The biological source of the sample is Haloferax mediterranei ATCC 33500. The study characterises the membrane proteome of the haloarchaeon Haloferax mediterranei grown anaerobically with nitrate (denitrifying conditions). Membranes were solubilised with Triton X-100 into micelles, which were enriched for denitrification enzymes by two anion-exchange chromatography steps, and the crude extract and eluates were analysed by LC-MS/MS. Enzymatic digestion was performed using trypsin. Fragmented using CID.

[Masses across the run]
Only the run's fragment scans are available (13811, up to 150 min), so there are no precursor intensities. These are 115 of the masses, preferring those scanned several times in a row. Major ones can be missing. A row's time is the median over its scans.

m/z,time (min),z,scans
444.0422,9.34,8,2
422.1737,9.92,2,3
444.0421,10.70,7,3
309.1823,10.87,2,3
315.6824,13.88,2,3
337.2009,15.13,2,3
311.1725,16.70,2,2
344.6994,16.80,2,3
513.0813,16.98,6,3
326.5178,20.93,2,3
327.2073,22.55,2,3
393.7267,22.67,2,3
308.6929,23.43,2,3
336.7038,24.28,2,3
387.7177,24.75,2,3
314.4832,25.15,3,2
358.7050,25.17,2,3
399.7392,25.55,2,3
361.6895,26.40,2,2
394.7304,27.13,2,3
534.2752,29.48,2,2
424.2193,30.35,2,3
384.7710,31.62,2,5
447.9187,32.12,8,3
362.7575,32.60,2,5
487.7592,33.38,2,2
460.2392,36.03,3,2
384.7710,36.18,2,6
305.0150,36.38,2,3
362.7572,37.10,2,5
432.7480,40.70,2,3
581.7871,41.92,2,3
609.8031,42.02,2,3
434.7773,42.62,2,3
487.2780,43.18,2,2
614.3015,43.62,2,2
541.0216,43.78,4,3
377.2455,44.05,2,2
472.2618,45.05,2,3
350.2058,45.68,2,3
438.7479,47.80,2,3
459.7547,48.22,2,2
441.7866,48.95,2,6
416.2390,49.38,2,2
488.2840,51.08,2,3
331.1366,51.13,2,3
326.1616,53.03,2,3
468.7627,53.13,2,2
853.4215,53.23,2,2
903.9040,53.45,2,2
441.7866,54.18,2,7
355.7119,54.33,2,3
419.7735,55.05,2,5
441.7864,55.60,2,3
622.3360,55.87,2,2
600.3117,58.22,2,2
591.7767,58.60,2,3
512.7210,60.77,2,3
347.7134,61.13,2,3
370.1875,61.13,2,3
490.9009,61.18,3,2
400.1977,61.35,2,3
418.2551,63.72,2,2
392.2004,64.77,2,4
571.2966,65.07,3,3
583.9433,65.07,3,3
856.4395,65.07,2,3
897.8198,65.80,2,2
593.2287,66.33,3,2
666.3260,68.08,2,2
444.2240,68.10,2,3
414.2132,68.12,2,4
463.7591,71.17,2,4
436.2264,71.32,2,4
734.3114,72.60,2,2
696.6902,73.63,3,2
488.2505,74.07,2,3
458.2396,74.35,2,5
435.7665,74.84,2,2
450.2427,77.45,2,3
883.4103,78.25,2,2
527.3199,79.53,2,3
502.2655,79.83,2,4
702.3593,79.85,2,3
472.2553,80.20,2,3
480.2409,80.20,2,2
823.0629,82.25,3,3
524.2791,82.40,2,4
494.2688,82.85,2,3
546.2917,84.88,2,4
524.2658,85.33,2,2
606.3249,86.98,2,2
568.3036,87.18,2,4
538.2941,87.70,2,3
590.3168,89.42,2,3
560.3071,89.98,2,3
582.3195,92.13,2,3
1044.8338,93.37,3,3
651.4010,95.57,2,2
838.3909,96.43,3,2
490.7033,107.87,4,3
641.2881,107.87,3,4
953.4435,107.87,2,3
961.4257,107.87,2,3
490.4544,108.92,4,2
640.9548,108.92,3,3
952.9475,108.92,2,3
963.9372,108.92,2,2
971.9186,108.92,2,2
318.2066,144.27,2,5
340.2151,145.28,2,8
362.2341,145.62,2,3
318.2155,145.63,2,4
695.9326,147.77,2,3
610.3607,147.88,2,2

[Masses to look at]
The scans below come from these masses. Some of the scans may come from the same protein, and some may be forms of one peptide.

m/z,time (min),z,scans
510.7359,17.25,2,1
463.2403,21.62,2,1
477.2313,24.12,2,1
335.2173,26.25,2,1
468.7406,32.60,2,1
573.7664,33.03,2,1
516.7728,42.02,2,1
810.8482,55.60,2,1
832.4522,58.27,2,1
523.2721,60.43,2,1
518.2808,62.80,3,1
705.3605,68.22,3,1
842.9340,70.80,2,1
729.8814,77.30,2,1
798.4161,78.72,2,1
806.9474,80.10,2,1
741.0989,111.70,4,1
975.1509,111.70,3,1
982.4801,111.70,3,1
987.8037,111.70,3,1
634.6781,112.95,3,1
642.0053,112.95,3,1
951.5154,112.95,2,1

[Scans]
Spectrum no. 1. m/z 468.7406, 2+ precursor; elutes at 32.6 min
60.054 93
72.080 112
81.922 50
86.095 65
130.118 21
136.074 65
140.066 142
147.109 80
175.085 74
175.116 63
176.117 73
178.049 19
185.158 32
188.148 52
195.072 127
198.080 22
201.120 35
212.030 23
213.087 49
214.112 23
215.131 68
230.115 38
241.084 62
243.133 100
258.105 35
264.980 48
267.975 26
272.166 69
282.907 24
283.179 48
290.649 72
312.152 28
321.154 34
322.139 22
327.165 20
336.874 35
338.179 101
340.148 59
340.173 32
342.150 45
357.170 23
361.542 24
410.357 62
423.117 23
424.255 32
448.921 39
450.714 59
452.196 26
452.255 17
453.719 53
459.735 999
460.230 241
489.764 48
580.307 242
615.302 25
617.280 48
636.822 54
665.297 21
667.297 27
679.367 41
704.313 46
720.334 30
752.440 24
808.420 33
Proposed peptide: QEVLEYR
Reliability: confident, 98%
Alternative assignments: none found
Source protein: Uncharacterized protein (HFX_0026, I3R0L0)
Annotation:
175.12 → y1
338.18 → y2
580.31 → y4
290.65 → y4++
679.37 → y5
808.42 → y6
258.11 → b2
357.17 → b3
321.15 → y2-NH3
241.08 → b2-NH3
340.15 → b3-NH3
452.26 → b4-H2O
230.12 → a2
459.74 → parent-H2O++
460.23 → parent-NH3++
72.08 → imm. V
86.10 → imm. L/I
136.07 → imm. Y

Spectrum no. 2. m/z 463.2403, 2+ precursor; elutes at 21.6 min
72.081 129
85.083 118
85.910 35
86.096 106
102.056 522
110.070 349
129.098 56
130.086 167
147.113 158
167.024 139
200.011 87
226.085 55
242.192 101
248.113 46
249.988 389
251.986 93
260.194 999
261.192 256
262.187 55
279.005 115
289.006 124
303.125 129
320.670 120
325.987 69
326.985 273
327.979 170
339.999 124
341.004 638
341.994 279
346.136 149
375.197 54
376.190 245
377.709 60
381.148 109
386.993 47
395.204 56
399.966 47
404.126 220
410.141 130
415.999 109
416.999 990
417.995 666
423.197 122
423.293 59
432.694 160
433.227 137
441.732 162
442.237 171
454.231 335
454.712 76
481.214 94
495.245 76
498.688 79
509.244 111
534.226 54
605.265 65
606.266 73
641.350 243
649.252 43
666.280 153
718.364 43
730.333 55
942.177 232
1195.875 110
Proposed peptide: [+43.0058]-EIHQDIK
Reliability: fairly confident, 85%
Alternative assignments: none found
Source protein: NAD(P)/FAD-dependent oxidoreductase (ndh, I3R533)
Annotation:
147.11 → y1
260.19 → y2
320.67 → y5++
423.20 → b3
666.28 → b5
130.09 → y1-NH3
534.23 → b4-NH3
649.25 → b5-NH3
395.20 → a3
454.23 → parent-H2O++
381.15 → internal-HQD
86.10 → imm. L/I
102.06 → imm. E
110.07 → imm. H

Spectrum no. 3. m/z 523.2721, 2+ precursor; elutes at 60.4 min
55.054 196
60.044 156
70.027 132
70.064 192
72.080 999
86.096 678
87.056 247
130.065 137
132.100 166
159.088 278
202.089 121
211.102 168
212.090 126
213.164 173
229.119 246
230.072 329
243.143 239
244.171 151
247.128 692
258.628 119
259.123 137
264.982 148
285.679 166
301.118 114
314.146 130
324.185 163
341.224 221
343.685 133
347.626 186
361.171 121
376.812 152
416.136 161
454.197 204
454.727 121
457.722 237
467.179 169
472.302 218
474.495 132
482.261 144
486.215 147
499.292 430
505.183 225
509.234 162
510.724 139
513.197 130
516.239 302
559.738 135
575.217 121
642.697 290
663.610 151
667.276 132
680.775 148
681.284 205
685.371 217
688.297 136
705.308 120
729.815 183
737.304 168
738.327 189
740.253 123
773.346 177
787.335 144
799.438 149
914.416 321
Proposed peptide: RALSAWNDL
Reliability: fairly confident, 95%
Alternative assignments: none found
Source protein: NAD(P)/FAD-dependent oxidoreductase (ndh, I3R533)
Annotation:
132.10 → y1
247.13 → y2
361.17 → y3
705.31 → y6
341.22 → b3
499.29 → b5
685.37 → b6
457.72 → b8++
229.12 → y2-H2O
688.30 → y6-NH3
482.26 → b5-NH3
60.04 → imm. S
86.10 → imm. L/I
159.09 → imm. W

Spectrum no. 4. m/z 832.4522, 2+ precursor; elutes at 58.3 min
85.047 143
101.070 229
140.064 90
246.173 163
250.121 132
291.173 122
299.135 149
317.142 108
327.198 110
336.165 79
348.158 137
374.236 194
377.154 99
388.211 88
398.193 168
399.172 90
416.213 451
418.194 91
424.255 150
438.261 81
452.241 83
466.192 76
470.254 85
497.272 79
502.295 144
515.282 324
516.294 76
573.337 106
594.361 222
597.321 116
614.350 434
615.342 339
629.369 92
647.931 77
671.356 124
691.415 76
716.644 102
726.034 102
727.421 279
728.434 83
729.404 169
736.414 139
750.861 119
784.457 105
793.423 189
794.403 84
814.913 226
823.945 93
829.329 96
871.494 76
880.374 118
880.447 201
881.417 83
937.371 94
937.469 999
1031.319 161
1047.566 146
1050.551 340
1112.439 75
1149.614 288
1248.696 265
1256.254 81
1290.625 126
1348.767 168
Proposed peptide: STQVVVLGSGYAGAGAVK
Reliability: confident, 99%
Alternative assignments: none found
Source protein: NAD(P)/FAD-dependent oxidoreductase (ndh, I3R533)
Annotation:
374.24 → y4
502.30 → y6
573.34 → y7
793.42 → y9
880.45 → y10
937.47 → y11
1050.55 → y12
1149.61 → y13
1248.70 → y14
317.14 → b3
416.21 → b4
515.28 → b5
614.35 → b6
727.42 → b7
784.46 → b8
871.49 → b9
729.40 → y16-H2O++
299.14 → b3-H2O
497.27 → b5-H2O
597.32 → b6-NH3
823.95 → parent-NH3++
101.07 → imm. Q

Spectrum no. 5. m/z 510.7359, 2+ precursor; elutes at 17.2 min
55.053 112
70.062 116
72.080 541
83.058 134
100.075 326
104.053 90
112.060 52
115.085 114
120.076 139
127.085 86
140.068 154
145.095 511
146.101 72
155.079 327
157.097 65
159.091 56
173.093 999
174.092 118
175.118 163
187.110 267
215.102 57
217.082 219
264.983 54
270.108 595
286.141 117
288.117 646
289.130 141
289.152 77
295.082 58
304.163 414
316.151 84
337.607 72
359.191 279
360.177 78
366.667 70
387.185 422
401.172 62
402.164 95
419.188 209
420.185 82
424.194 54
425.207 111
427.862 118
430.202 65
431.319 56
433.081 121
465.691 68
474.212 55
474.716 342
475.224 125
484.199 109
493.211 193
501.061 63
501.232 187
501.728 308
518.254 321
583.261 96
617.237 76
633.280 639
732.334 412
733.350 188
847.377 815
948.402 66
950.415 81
Proposed peptide: ATDVDVDER at M+1
Reliability: confident, 99%
Alternative assignments: none found
Source protein: NAD(P)/FAD-dependent oxidoreductase (ndh, I3R533)
Annotation:
175.12 → y1
304.16 → y2
419.19 → y3
518.25 → y4
633.28 → y5
847.38 → y7
424.19 → y7++
474.72 → y8++
173.09 → b2
288.12 → b3
387.19 → b4
401.17 → y3-H2O
402.16 → y3-NH3
155.08 → b2-H2O
270.11 → b3-H2O
484.20 → b5-H2O
583.26 → b6-H2O
145.10 → a2
359.19 → a4
501.23 → parent-H2O++
501.73 → parent-NH3++
215.10 → internal-DV
217.08 → internal-TD
316.15 → internal-TDV
72.08 → imm. V

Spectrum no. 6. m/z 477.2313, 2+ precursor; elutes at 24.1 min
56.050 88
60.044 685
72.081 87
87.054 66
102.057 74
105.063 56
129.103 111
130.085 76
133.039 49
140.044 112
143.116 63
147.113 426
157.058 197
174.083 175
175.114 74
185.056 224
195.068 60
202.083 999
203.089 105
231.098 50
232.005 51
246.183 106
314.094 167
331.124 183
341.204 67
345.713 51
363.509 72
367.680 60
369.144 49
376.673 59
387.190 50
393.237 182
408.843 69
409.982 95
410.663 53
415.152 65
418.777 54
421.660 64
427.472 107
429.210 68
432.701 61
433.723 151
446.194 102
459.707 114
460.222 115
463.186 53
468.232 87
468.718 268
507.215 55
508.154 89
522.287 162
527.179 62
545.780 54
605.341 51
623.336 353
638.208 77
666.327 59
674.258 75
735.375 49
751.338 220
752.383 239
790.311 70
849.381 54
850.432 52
Proposed peptide: SNETEFVK
Reliability: confident, 99%
Alternative assignments: none found
Source protein: NAD(P)/FAD-dependent oxidoreductase (ndh, I3R533)
Annotation:
147.11 → y1
246.18 → y2
522.29 → y4
623.34 → y5
752.38 → y6
433.72 → y7++
202.08 → b2
331.12 → b3
129.10 → y1-H2O
130.09 → y1-NH3
605.34 → y5-H2O
185.06 → b2-NH3
314.09 → b3-NH3
415.15 → b4-NH3
790.31 → b7-NH3
60.04 → a1
468.23 → parent-H2O++
468.72 → parent-NH3++
231.10 → internal-ET
72.08 → imm. V
87.05 → imm. N

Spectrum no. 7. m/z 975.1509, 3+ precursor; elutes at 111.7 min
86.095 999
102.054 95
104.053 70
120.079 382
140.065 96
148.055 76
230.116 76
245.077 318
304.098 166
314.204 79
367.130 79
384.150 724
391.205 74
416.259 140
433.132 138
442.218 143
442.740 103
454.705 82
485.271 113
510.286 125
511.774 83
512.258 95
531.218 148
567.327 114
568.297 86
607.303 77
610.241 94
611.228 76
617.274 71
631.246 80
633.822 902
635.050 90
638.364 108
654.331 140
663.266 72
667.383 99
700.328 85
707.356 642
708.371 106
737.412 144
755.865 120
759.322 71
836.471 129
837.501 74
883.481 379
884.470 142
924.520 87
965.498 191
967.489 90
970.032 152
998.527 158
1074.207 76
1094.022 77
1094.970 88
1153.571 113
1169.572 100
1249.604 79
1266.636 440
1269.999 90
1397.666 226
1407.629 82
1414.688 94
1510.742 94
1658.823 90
Proposed peptide: APIDIQVVEGMDEIFPGNDPELQGALR
Reliability: fairly confident, 90%
Alternative assignments: none found
Source protein: NAD(P)/FAD-dependent oxidoreductase (ndh, I3R533)
Annotation:
416.26 → y4
883.48 → y8
998.53 → y9
1169.57 → y11
1266.64 → y12
633.82 → y12++
707.36 → y13++
1094.02 → y20++
510.29 → b5
737.41 → b7
836.47 → b8
1153.57 → b11
1397.67 → b13
1510.74 → b14
1249.60 → y12-NH3
245.08 → internal-DE
384.15 → internal-PGND
610.24 → internal-PGNDPE
86.10 → imm. L/I
102.05 → imm. E
104.05 → imm. M
120.08 → imm. F

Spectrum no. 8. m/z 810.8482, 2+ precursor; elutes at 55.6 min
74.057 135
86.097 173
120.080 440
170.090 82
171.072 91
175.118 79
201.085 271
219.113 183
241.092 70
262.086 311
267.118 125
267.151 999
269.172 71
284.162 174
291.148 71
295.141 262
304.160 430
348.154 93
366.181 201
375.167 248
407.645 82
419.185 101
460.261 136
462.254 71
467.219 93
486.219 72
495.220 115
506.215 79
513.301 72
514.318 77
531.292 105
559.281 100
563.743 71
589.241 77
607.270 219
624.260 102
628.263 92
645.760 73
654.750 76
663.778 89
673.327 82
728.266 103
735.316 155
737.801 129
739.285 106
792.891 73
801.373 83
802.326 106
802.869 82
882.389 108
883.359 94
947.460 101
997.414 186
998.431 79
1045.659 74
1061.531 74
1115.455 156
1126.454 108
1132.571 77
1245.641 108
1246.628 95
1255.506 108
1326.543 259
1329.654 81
Proposed peptide: FFAEEDFQTSDER
Reliability: fairly confident, 90%
Alternative assignments: none found
Source protein: NAD(P)/FAD-dependent oxidoreductase (ndh, I3R533)
Annotation:
175.12 → y1
304.16 → y2
419.19 → y3
506.22 → y4
607.27 → y5
735.32 → y6
882.39 → y7
997.41 → y8
1126.45 → y9
563.74 → y9++
1255.51 → y10
628.26 → y10++
1326.54 → y11
663.78 → y11++
295.14 → b2
366.18 → b3
495.22 → b4
624.26 → b5
739.29 → b6
1115.46 → b9
267.15 → a2
802.33 → parent-NH3++
201.09 → internal-AE
219.11 → internal-FA
348.15 → internal-FAE
120.08 → imm. F

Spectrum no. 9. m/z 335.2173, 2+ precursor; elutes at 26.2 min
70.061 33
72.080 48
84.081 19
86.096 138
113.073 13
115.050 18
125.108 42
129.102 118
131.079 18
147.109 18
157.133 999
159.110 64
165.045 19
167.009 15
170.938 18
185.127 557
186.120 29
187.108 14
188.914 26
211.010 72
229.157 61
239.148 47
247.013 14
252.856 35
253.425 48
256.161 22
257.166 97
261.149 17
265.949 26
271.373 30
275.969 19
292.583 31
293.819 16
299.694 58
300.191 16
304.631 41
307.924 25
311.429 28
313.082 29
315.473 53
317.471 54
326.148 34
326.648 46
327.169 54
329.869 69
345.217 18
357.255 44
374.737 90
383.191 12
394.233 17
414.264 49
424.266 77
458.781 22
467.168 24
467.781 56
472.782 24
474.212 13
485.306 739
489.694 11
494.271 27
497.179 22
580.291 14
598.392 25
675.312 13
Proposed peptide: AIAGKPL
Reliability: fairly confident, 85%
Alternative assignments: none found
Source protein: NAD(P)/FAD-dependent oxidoreductase (ndh, I3R533)
Annotation:
229.16 → y2
357.26 → y3
414.26 → y4
485.31 → y5
598.39 → y6
299.69 → y6++
185.13 → b2
256.16 → b3
157.13 → a2
84.08 → imm. K-NH3
86.10 → imm. L/I

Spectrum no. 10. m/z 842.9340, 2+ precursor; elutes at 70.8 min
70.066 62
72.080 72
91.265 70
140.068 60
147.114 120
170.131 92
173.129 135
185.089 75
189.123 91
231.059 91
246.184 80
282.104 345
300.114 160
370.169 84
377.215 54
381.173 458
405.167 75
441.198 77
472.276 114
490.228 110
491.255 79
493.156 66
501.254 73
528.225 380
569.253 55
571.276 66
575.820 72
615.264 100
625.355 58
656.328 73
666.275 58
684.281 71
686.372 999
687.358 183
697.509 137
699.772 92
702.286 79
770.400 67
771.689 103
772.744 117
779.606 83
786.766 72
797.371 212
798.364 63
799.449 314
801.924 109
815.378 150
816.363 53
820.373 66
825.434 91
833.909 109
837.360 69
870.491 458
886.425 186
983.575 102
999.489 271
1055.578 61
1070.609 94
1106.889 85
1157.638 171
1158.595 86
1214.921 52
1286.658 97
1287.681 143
Proposed peptide: DPSVESSIAIPVDEVK
Reliability: confident, 98%
Alternative assignments: none found
Source protein: NAD(P)/FAD-dependent oxidoreductase (ndh, I3R533)
Annotation:
147.11 → y1
246.18 → y2
686.37 → y6
799.45 → y7
870.49 → y8
983.58 → y9
1070.61 → y10
1157.64 → y11
300.11 → b3
528.23 → b5
615.26 → b6
702.29 → b7
815.38 → b8
886.43 → b9
999.49 → b10
282.10 → b3-H2O
381.17 → b4-H2O
684.28 → b7-H2O
797.37 → b8-H2O
185.09 → a2
441.20 → internal-PVDE
70.07 → imm. P
72.08 → imm. V

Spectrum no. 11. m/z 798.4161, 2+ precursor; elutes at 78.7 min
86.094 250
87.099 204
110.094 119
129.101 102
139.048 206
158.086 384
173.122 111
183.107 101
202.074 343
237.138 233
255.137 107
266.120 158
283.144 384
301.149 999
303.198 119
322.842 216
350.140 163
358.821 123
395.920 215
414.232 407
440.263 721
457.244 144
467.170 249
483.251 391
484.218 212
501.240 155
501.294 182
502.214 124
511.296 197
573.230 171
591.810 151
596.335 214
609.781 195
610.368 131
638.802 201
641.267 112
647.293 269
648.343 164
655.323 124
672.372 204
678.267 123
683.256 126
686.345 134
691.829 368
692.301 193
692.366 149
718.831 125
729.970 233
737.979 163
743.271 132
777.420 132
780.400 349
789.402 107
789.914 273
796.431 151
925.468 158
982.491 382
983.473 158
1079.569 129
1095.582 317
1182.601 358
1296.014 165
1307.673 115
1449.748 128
Proposed peptide: [+43.0058]-GTVISIGEDAVAHGVK
Reliability: leaning, 80%
Alternative assignments: none found
Source protein: NAD(P)/FAD-dependent oxidoreductase (ndh, I3R533), if the peptide is right
Annotation:
303.20 → y3
440.26 → y4
511.30 → y5
610.37 → y6
796.43 → y8
925.47 → y9
982.49 → y10
1095.58 → y11
1182.60 → y12
591.81 → y12++
648.34 → y13++
301.15 → b3
414.23 → b4
1449.75 → b15
129.10 → y1-H2O
283.14 → b3-H2O
483.25 → b5-H2O
596.34 → b6-H2O
789.91 → parent-NH3++
86.09 → imm. L/I

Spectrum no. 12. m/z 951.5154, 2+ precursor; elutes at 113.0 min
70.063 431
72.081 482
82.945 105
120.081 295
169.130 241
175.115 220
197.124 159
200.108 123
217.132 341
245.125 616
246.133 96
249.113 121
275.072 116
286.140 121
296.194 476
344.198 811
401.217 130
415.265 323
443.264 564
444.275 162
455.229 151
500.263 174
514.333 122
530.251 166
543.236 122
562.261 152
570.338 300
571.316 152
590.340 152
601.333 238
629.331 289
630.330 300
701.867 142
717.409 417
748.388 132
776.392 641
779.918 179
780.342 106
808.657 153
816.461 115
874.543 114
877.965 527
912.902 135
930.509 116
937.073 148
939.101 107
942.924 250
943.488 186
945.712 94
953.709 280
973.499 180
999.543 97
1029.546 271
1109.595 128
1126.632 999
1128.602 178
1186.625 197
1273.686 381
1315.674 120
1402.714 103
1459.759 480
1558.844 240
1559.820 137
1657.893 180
Proposed peptide: FPVVGEFPVNVFGGPLAR
Reliability: confident, 99%
Alternative assignments: none found
Source protein: NAD(P)/FAD-dependent oxidoreductase (ndh, I3R533)
Annotation:
175.12 → y1
570.34 → y6
717.41 → y7
816.46 → y8
930.51 → y9
1126.63 → y11
1273.69 → y12
1402.71 → y13
701.87 → y13++
1459.76 → y14
1558.84 → y15
779.92 → y15++
1657.89 → y16
877.97 → y17++
245.13 → b2
344.20 → b3
443.26 → b4
629.33 → b6
776.39 → b7
1109.60 → y11-NH3
1315.67 → b12-NH3
217.13 → a2
415.27 → a4
601.33 → a6
286.14 → internal-VGE
296.19 → internal-PVV
70.06 → imm. P
72.08 → imm. V
120.08 → imm. F

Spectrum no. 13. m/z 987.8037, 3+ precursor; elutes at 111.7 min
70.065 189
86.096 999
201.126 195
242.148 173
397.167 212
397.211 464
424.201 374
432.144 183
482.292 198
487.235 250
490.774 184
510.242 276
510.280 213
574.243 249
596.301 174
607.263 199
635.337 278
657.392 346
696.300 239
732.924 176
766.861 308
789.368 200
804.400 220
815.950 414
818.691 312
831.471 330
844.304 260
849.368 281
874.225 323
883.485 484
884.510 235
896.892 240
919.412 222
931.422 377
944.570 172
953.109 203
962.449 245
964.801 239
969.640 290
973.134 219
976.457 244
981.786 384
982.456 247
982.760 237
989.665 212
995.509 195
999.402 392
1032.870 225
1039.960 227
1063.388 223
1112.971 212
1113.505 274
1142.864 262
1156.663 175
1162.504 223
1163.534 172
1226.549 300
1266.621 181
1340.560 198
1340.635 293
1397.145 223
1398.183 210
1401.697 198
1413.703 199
Proposed peptide: APIDIQVVEGMDEIFPGNDPELQGALR with a potassium ion in place of a proton (+37.956 Da); the site is not settled
Reliability: tentative, 40%
Alternative assignments: none found
Source protein: NAD(P)/FAD-dependent oxidoreductase (ndh, I3R533), if the peptide is right
Annotation:
657.39 → y6
883.49 → y8
1266.62 → y12
1413.70 → y13
1112.97 → y20++
1162.50 → y21++
1226.55 → y22++
1340.64 → y24++
1397.15 → y25++
397.21 → b4
510.28 → b5
482.29 → a5
981.79 → parent-H2O+++
242.15 → internal-GAL
596.30 → internal-PELQGA
70.07 → imm. P
86.10 → imm. L/I

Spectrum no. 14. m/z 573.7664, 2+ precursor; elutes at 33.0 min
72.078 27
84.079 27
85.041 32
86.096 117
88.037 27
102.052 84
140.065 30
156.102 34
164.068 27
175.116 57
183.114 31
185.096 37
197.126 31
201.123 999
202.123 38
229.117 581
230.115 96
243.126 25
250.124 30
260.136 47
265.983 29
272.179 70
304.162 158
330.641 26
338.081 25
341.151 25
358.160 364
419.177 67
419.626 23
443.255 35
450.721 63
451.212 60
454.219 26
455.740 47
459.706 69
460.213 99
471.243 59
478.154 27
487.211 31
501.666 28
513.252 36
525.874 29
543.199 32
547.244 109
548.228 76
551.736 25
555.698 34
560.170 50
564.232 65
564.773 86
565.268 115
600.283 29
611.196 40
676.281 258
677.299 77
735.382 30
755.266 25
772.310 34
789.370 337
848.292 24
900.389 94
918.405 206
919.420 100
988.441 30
Proposed peptide: DLELEQDER
Reliability: confident, 99%
Alternative assignments: none found
Source protein: NAD(P)/FAD-dependent oxidoreductase (ndh, I3R533)
Annotation:
175.12 → y1
304.16 → y2
547.24 → y4
676.28 → y5
789.37 → y6
918.41 → y7
459.71 → y7++
229.12 → b2
358.16 → b3
471.24 → b4
600.28 → b5
900.39 → y7-H2O
88.04 → a1
201.12 → a2
86.10 → imm. L/I

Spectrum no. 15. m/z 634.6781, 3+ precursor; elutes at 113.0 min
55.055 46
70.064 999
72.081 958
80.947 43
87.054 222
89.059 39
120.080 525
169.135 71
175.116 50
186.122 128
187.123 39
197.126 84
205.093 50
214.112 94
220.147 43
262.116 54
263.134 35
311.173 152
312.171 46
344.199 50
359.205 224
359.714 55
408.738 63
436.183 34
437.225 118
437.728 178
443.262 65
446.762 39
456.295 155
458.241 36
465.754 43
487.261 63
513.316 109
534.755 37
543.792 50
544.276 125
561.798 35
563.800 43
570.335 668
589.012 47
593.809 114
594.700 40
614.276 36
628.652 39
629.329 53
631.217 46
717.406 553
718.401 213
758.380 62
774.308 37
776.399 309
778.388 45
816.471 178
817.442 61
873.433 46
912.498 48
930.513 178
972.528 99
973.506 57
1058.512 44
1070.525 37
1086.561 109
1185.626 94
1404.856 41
The same neutral mass as scan 12, in a different charge state and at about the same time. Recurring here: that scan's b4, b6, b7, y1, y6, y7, y8 and y9.
Proposed peptide: FPVVGEFPVNVFGGPLAR
Reliability: confident, 99%
Alternative assignments: none found
Source protein: NAD(P)/FAD-dependent oxidoreductase (ndh, I3R533)
Annotation:
175.12 → y1
456.30 → y4
513.32 → y5
570.34 → y6
717.41 → y7
359.21 → y7++
816.47 → y8
408.74 → y8++
930.51 → y9
465.75 → y9++
344.20 → b3
443.26 → b4
629.33 → b6
776.40 → b7
972.53 → b9
1086.56 → b10
1185.63 → b11
758.38 → b7-H2O
169.14 → internal-PV-CO
197.13 → internal-PV
262.12 → internal-FGG
311.17 → internal-PVN
458.24 → internal-FPVN
70.06 → imm. P
72.08 → imm. V
87.05 → imm. N
120.08 → imm. F

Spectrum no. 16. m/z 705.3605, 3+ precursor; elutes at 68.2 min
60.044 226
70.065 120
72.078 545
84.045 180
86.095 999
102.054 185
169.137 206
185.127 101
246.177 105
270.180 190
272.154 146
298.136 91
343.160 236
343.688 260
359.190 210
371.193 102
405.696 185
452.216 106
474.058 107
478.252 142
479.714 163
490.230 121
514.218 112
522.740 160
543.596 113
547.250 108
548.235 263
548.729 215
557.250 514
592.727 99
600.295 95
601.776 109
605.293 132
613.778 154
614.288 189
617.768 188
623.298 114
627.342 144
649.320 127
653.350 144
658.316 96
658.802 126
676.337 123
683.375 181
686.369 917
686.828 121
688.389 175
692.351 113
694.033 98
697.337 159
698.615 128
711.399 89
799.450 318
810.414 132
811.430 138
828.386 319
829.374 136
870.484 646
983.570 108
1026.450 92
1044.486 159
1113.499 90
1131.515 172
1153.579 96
Against scan 10, this peptide measures about 429.21 Da heavier. Recurring here: that scan's y2, y6, y7, y8 and y9. Shifted by that mass: scan 10's b6 to 1044.49 (b9 here), b7 to 1131.52 (b10 here).
Proposed peptide: C[+57.0215]IRDPSVESSIAIPVDEVK
Reliability: fairly confident, 90%
Alternative assignments: none found
Source protein: NAD(P)/FAD-dependent oxidoreductase (ndh, I3R533)
Annotation:
246.18 → y2
686.37 → y6
343.69 → y6++
799.45 → y7
870.48 → y8
983.57 → y9
1044.49 → b9
522.74 → b9++
1131.52 → b10
658.32 → b12++
405.70 → b7-H2O++
1026.45 → b9-H2O
1113.50 → b10-H2O
557.25 → b10-H2O++
614.29 → b11-NH3++
649.32 → b12-H2O++
185.13 → internal-IA
359.19 → internal-SSIA
60.04 → imm. S
70.07 → imm. P
72.08 → imm. V
84.05 → imm. E-H2O
86.10 → imm. L/I
102.05 → imm. E

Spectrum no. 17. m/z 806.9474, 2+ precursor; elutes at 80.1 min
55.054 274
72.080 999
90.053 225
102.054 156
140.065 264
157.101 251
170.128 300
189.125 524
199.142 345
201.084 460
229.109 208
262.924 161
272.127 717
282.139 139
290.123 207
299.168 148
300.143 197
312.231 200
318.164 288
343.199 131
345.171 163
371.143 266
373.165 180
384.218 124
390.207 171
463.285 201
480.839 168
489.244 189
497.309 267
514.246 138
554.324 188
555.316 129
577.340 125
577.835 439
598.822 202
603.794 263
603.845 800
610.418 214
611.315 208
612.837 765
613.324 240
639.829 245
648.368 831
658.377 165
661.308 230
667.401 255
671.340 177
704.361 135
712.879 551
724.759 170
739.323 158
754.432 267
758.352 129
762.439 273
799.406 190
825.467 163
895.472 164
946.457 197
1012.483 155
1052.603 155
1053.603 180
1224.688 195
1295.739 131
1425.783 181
Proposed peptide: VVIGGAGLSGIQTAAEVA
Reliability: confident, 99%
Alternative assignments: none found
Source protein: NAD(P)/FAD-dependent oxidoreductase (ndh, I3R533)
Annotation:
90.05 → y1
189.13 → y2
318.16 → y3
199.14 → b2
312.23 → b3
497.31 → b6
554.32 → b7
667.40 → b8
754.43 → b9
1052.60 → b12
1224.69 → b14
1295.74 → b15
671.34 → y7-H2O
299.17 → internal-GIQ
72.08 → imm. V
102.05 → imm. E
1053.60 → b12 13C

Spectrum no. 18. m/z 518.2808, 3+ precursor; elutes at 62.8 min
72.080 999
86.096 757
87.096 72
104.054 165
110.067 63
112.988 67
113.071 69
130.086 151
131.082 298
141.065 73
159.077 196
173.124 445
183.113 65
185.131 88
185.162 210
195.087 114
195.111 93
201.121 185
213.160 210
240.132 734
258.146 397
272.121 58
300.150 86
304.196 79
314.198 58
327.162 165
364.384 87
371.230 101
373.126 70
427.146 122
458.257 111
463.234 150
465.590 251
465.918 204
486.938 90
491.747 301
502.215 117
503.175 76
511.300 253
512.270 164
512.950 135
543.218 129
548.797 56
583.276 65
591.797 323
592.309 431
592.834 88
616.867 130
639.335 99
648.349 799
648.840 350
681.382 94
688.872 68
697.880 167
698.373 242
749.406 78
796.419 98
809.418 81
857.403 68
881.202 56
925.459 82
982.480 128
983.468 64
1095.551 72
Proposed peptide: GTVISIGEDAVAHGVK
Reliability: confident, 99%
Alternative assignments: none found
Source protein: NAD(P)/FAD-dependent oxidoreductase (ndh, I3R533)
Annotation:
511.30 → y5
796.42 → y8
925.46 → y9
463.23 → y9++
982.48 → y10
491.75 → y10++
591.80 → y12++
648.35 → y13++
697.88 → y14++
465.59 → y14+++
159.08 → b2
258.15 → b3
371.23 → b4
458.26 → b5
130.09 → y1-NH3
639.34 → y13-H2O++
688.87 → y14-H2O++
141.07 → b2-H2O
240.13 → b3-H2O
1095.55 → b12-H2O
131.08 → a2
512.27 → parent-H2O+++
183.11 → internal-TV-H2O
185.16 → internal-VI-CO
195.09 → internal-HG
201.12 → internal-TV
213.16 → internal-VI
72.08 → imm. V
86.10 → imm. L/I

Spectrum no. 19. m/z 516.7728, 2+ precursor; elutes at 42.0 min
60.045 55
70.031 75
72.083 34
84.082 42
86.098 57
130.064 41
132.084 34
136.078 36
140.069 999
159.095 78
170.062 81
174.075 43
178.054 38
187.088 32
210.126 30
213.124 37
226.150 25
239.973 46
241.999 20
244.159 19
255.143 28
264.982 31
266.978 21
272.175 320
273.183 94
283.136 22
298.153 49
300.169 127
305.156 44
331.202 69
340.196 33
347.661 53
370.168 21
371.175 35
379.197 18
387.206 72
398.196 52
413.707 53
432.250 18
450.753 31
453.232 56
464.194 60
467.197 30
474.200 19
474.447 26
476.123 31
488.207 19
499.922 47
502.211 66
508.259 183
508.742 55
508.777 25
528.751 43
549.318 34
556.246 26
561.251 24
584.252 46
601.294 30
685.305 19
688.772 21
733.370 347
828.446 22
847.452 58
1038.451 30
Proposed peptide: WISDVTSPK
Reliability: fairly confident, 90%
Alternative assignments: none found
Source protein: NAD(P)/FAD-dependent oxidoreductase (ndh, I3R533)
Annotation:
331.20 → y3
432.25 → y4
733.37 → y7
300.17 → b2
387.21 → b3
601.29 → b5
828.45 → y8-H2O
272.18 → a2
508.26 → parent-NH3++
60.05 → imm. S
72.08 → imm. V
84.08 → imm. K-NH3
86.10 → imm. L/I

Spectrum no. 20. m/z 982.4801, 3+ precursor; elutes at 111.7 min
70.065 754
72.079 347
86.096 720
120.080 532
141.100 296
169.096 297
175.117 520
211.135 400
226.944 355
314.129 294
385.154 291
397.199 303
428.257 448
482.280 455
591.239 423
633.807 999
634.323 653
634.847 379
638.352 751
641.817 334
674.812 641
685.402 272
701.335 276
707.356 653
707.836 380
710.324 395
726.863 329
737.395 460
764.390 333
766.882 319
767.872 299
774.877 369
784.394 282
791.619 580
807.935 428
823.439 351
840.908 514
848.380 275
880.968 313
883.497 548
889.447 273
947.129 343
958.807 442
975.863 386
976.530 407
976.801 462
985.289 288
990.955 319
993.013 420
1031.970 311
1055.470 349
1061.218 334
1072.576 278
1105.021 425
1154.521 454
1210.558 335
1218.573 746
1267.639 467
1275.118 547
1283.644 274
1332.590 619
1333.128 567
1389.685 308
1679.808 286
Proposed peptide: APIDIQVVEGMDEIFPGNDPELQGALR + a sodium ion in place of a proton (+21.982 Da) (site open)
Reliability: tentative, 40%
Alternative assignments: none found
Source protein: NAD(P)/FAD-dependent oxidoreductase (ndh, I3R533), if the peptide is right
Annotation:
175.12 → y1
883.50 → y8
707.36 → y13++
990.96 → y18++
1055.47 → y19++
1105.02 → y20++
1218.57 → y22++
1275.12 → y23++
169.10 → b2
638.35 → b6
1679.81 → b15
141.10 → a2
976.80 → parent-NH3+++
70.07 → imm. P
72.08 → imm. V
86.10 → imm. L/I
120.08 → imm. F

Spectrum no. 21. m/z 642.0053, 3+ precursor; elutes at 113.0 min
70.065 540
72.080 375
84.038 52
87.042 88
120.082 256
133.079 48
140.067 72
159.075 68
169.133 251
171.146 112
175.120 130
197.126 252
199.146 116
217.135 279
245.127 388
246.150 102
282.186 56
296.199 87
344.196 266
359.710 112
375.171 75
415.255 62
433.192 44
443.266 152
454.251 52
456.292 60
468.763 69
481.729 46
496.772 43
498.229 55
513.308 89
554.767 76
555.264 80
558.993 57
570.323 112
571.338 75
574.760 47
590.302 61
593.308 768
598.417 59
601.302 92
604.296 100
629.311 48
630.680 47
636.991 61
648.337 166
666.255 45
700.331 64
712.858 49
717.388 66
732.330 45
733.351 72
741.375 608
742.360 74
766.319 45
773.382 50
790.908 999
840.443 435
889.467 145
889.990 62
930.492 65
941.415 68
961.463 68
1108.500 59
Proposed peptide: FPVVGEFPVNVFGGPLAR with a sodium ion in place of a proton (+21.982 Da) (unlocalised)
Reliability: tentative, 40%
Alternative assignments: none found
Source protein: NAD(P)/FAD-dependent oxidoreductase (ndh, I3R533), if the peptide is right
Annotation:
175.12 → y1
456.29 → y4
513.31 → y5
570.32 → y6
717.39 → y7
930.49 → y9
712.86 → y13++
741.38 → y14++
790.91 → y15++
840.44 → y16++
245.13 → b2
344.20 → b3
443.27 → b4
217.14 → a2
169.13 → internal-PV-CO
197.13 → internal-PV
70.07 → imm. P
72.08 → imm. V
120.08 → imm. F

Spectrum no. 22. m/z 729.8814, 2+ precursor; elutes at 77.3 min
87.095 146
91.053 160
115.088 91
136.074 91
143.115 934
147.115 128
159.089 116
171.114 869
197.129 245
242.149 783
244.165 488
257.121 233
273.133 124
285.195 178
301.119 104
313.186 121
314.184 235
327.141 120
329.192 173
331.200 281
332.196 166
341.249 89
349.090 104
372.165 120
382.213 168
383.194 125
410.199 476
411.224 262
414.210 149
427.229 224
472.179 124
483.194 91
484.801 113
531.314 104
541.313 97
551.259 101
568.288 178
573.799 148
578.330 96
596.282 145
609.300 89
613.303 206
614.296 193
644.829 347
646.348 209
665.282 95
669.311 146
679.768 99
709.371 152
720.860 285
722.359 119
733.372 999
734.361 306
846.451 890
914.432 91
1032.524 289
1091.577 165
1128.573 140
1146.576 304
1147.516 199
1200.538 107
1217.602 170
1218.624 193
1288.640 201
Proposed peptide: GIAANWISDVTSPK
Reliability: confident, 99%
Alternative assignments: none found
Source protein: NAD(P)/FAD-dependent oxidoreductase (ndh, I3R533)
Annotation:
147.12 → y1
244.17 → y2
331.20 → y3
531.31 → y5
646.35 → y6
733.37 → y7
846.45 → y8
1032.52 → y9
1146.58 → y10
573.80 → y10++
1217.60 → y11
609.30 → y11++
1288.64 → y12
644.83 → y12++
171.11 → b2
242.15 → b3
313.19 → b4
427.23 → b5
613.30 → b6
1128.57 → b11
410.20 → b5-NH3
596.28 → b6-NH3
709.37 → b7-NH3
143.12 → a2
372.17 → internal-ANW
414.21 → internal-NWI

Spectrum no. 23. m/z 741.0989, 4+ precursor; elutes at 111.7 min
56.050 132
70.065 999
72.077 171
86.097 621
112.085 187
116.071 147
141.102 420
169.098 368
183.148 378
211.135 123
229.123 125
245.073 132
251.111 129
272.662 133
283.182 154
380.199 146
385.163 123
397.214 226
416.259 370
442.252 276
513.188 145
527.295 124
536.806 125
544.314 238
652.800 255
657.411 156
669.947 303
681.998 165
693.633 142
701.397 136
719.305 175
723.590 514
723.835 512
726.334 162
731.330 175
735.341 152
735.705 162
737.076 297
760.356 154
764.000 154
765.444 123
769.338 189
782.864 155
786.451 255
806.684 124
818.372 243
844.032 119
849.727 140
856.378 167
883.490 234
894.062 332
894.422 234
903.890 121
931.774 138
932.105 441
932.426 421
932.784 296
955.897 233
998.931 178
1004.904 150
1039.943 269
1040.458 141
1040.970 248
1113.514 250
Proposed peptide: APIDIQVVEGMDEIFPGNDPELQGALR with a calcium ion in place of two protons (+37.947 Da); the site is not settled
Reliability: tentative, 40%
Alternative assignments: none found
Source protein: NAD(P)/FAD-dependent oxidoreductase (ndh, I3R533), if the peptide is right
Annotation:
416.26 → y4
544.31 → y5
272.66 → y5++
657.41 → y6
786.45 → y7
883.49 → y8
442.25 → y8++
652.80 → y12++
726.33 → y13++
782.86 → y14++
998.93 → y18++
169.10 → b2
397.21 → b4
527.30 → y5-NH3
141.10 → a2
70.07 → imm. P
86.10 → imm. L/I
112.09 → imm. R-NH3

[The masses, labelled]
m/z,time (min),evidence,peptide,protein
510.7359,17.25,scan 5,ATDVDVDER at M+1,ndh
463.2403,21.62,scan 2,[+43.0058]-EIHQDIK,ndh
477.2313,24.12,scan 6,SNETEFVK,ndh
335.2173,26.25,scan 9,AIAGKPL,ndh
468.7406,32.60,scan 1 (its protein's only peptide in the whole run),QEVLEYR,Uncharacterized protein (I3R0L0) (rests on one peptide)
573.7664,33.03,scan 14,DLELEQDER,ndh
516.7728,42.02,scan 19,WISDVTSPK,ndh
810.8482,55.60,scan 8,FFAEEDFQTSDER,ndh
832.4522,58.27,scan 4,STQVVVLGSGYAGAGAVK,ndh
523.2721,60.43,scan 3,RALSAWNDL,ndh
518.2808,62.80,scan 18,GTVISIGEDAVAHGVK,ndh
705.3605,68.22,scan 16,C[+57.0215]IRDPSVESSIAIPVDEVK,ndh
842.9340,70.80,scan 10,DPSVESSIAIPVDEVK,ndh
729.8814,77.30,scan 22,GIAANWISDVTSPK,ndh
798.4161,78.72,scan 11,[+43.0058]-GTVISIGEDAVAHGVK (uncertain),"ndh, if the peptide is right"
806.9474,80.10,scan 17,VVIGGAGLSGIQTAAEVA,ndh
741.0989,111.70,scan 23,APIDIQVVEGMDEIFPGNDPELQGALR with a calcium ion in place of two protons (+37.947 Da) (unlocalised) (only a guess),"ndh, if the peptide is right"
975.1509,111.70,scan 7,APIDIQVVEGMDEIFPGNDPELQGALR,ndh
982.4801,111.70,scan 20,"APIDIQVVEGMDEIFPGNDPELQGALR and a sodium ion in place of a proton (+21.982 Da), position not fixed by the fragments (only a guess)","ndh, if the peptide is right"
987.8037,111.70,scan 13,"APIDIQVVEGMDEIFPGNDPELQGALR, carrying a potassium ion in place of a proton (+37.956 Da) at an undetermined site (only a guess)","ndh, if the peptide is right"
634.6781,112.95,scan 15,FPVVGEFPVNVFGGPLAR,ndh
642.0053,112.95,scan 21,"FPVVGEFPVNVFGGPLAR and a sodium ion in place of a proton (+21.982 Da), position not fixed by the fragments (only a guess)","ndh, if the peptide is right"
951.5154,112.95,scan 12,FPVVGEFPVNVFGGPLAR,ndh

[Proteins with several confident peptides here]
- Scans 2, 3, 4, 5, 6, 7, 8, 9, 10, 12, 14, 15, 16, 17, 18, 19 and 22: 16 peptides of NAD(P)/FAD-dependent oxidoreductase (ndh, I3R533). These scans cover residues 2-19, 49-75, 78-86, 132-138, 152-169, 177-203, 259-267, 271-283, 322-328, 337-370 and 375-397 of its 397 residues. Scans 11, 13, 20, 21 and 23 may belong here too.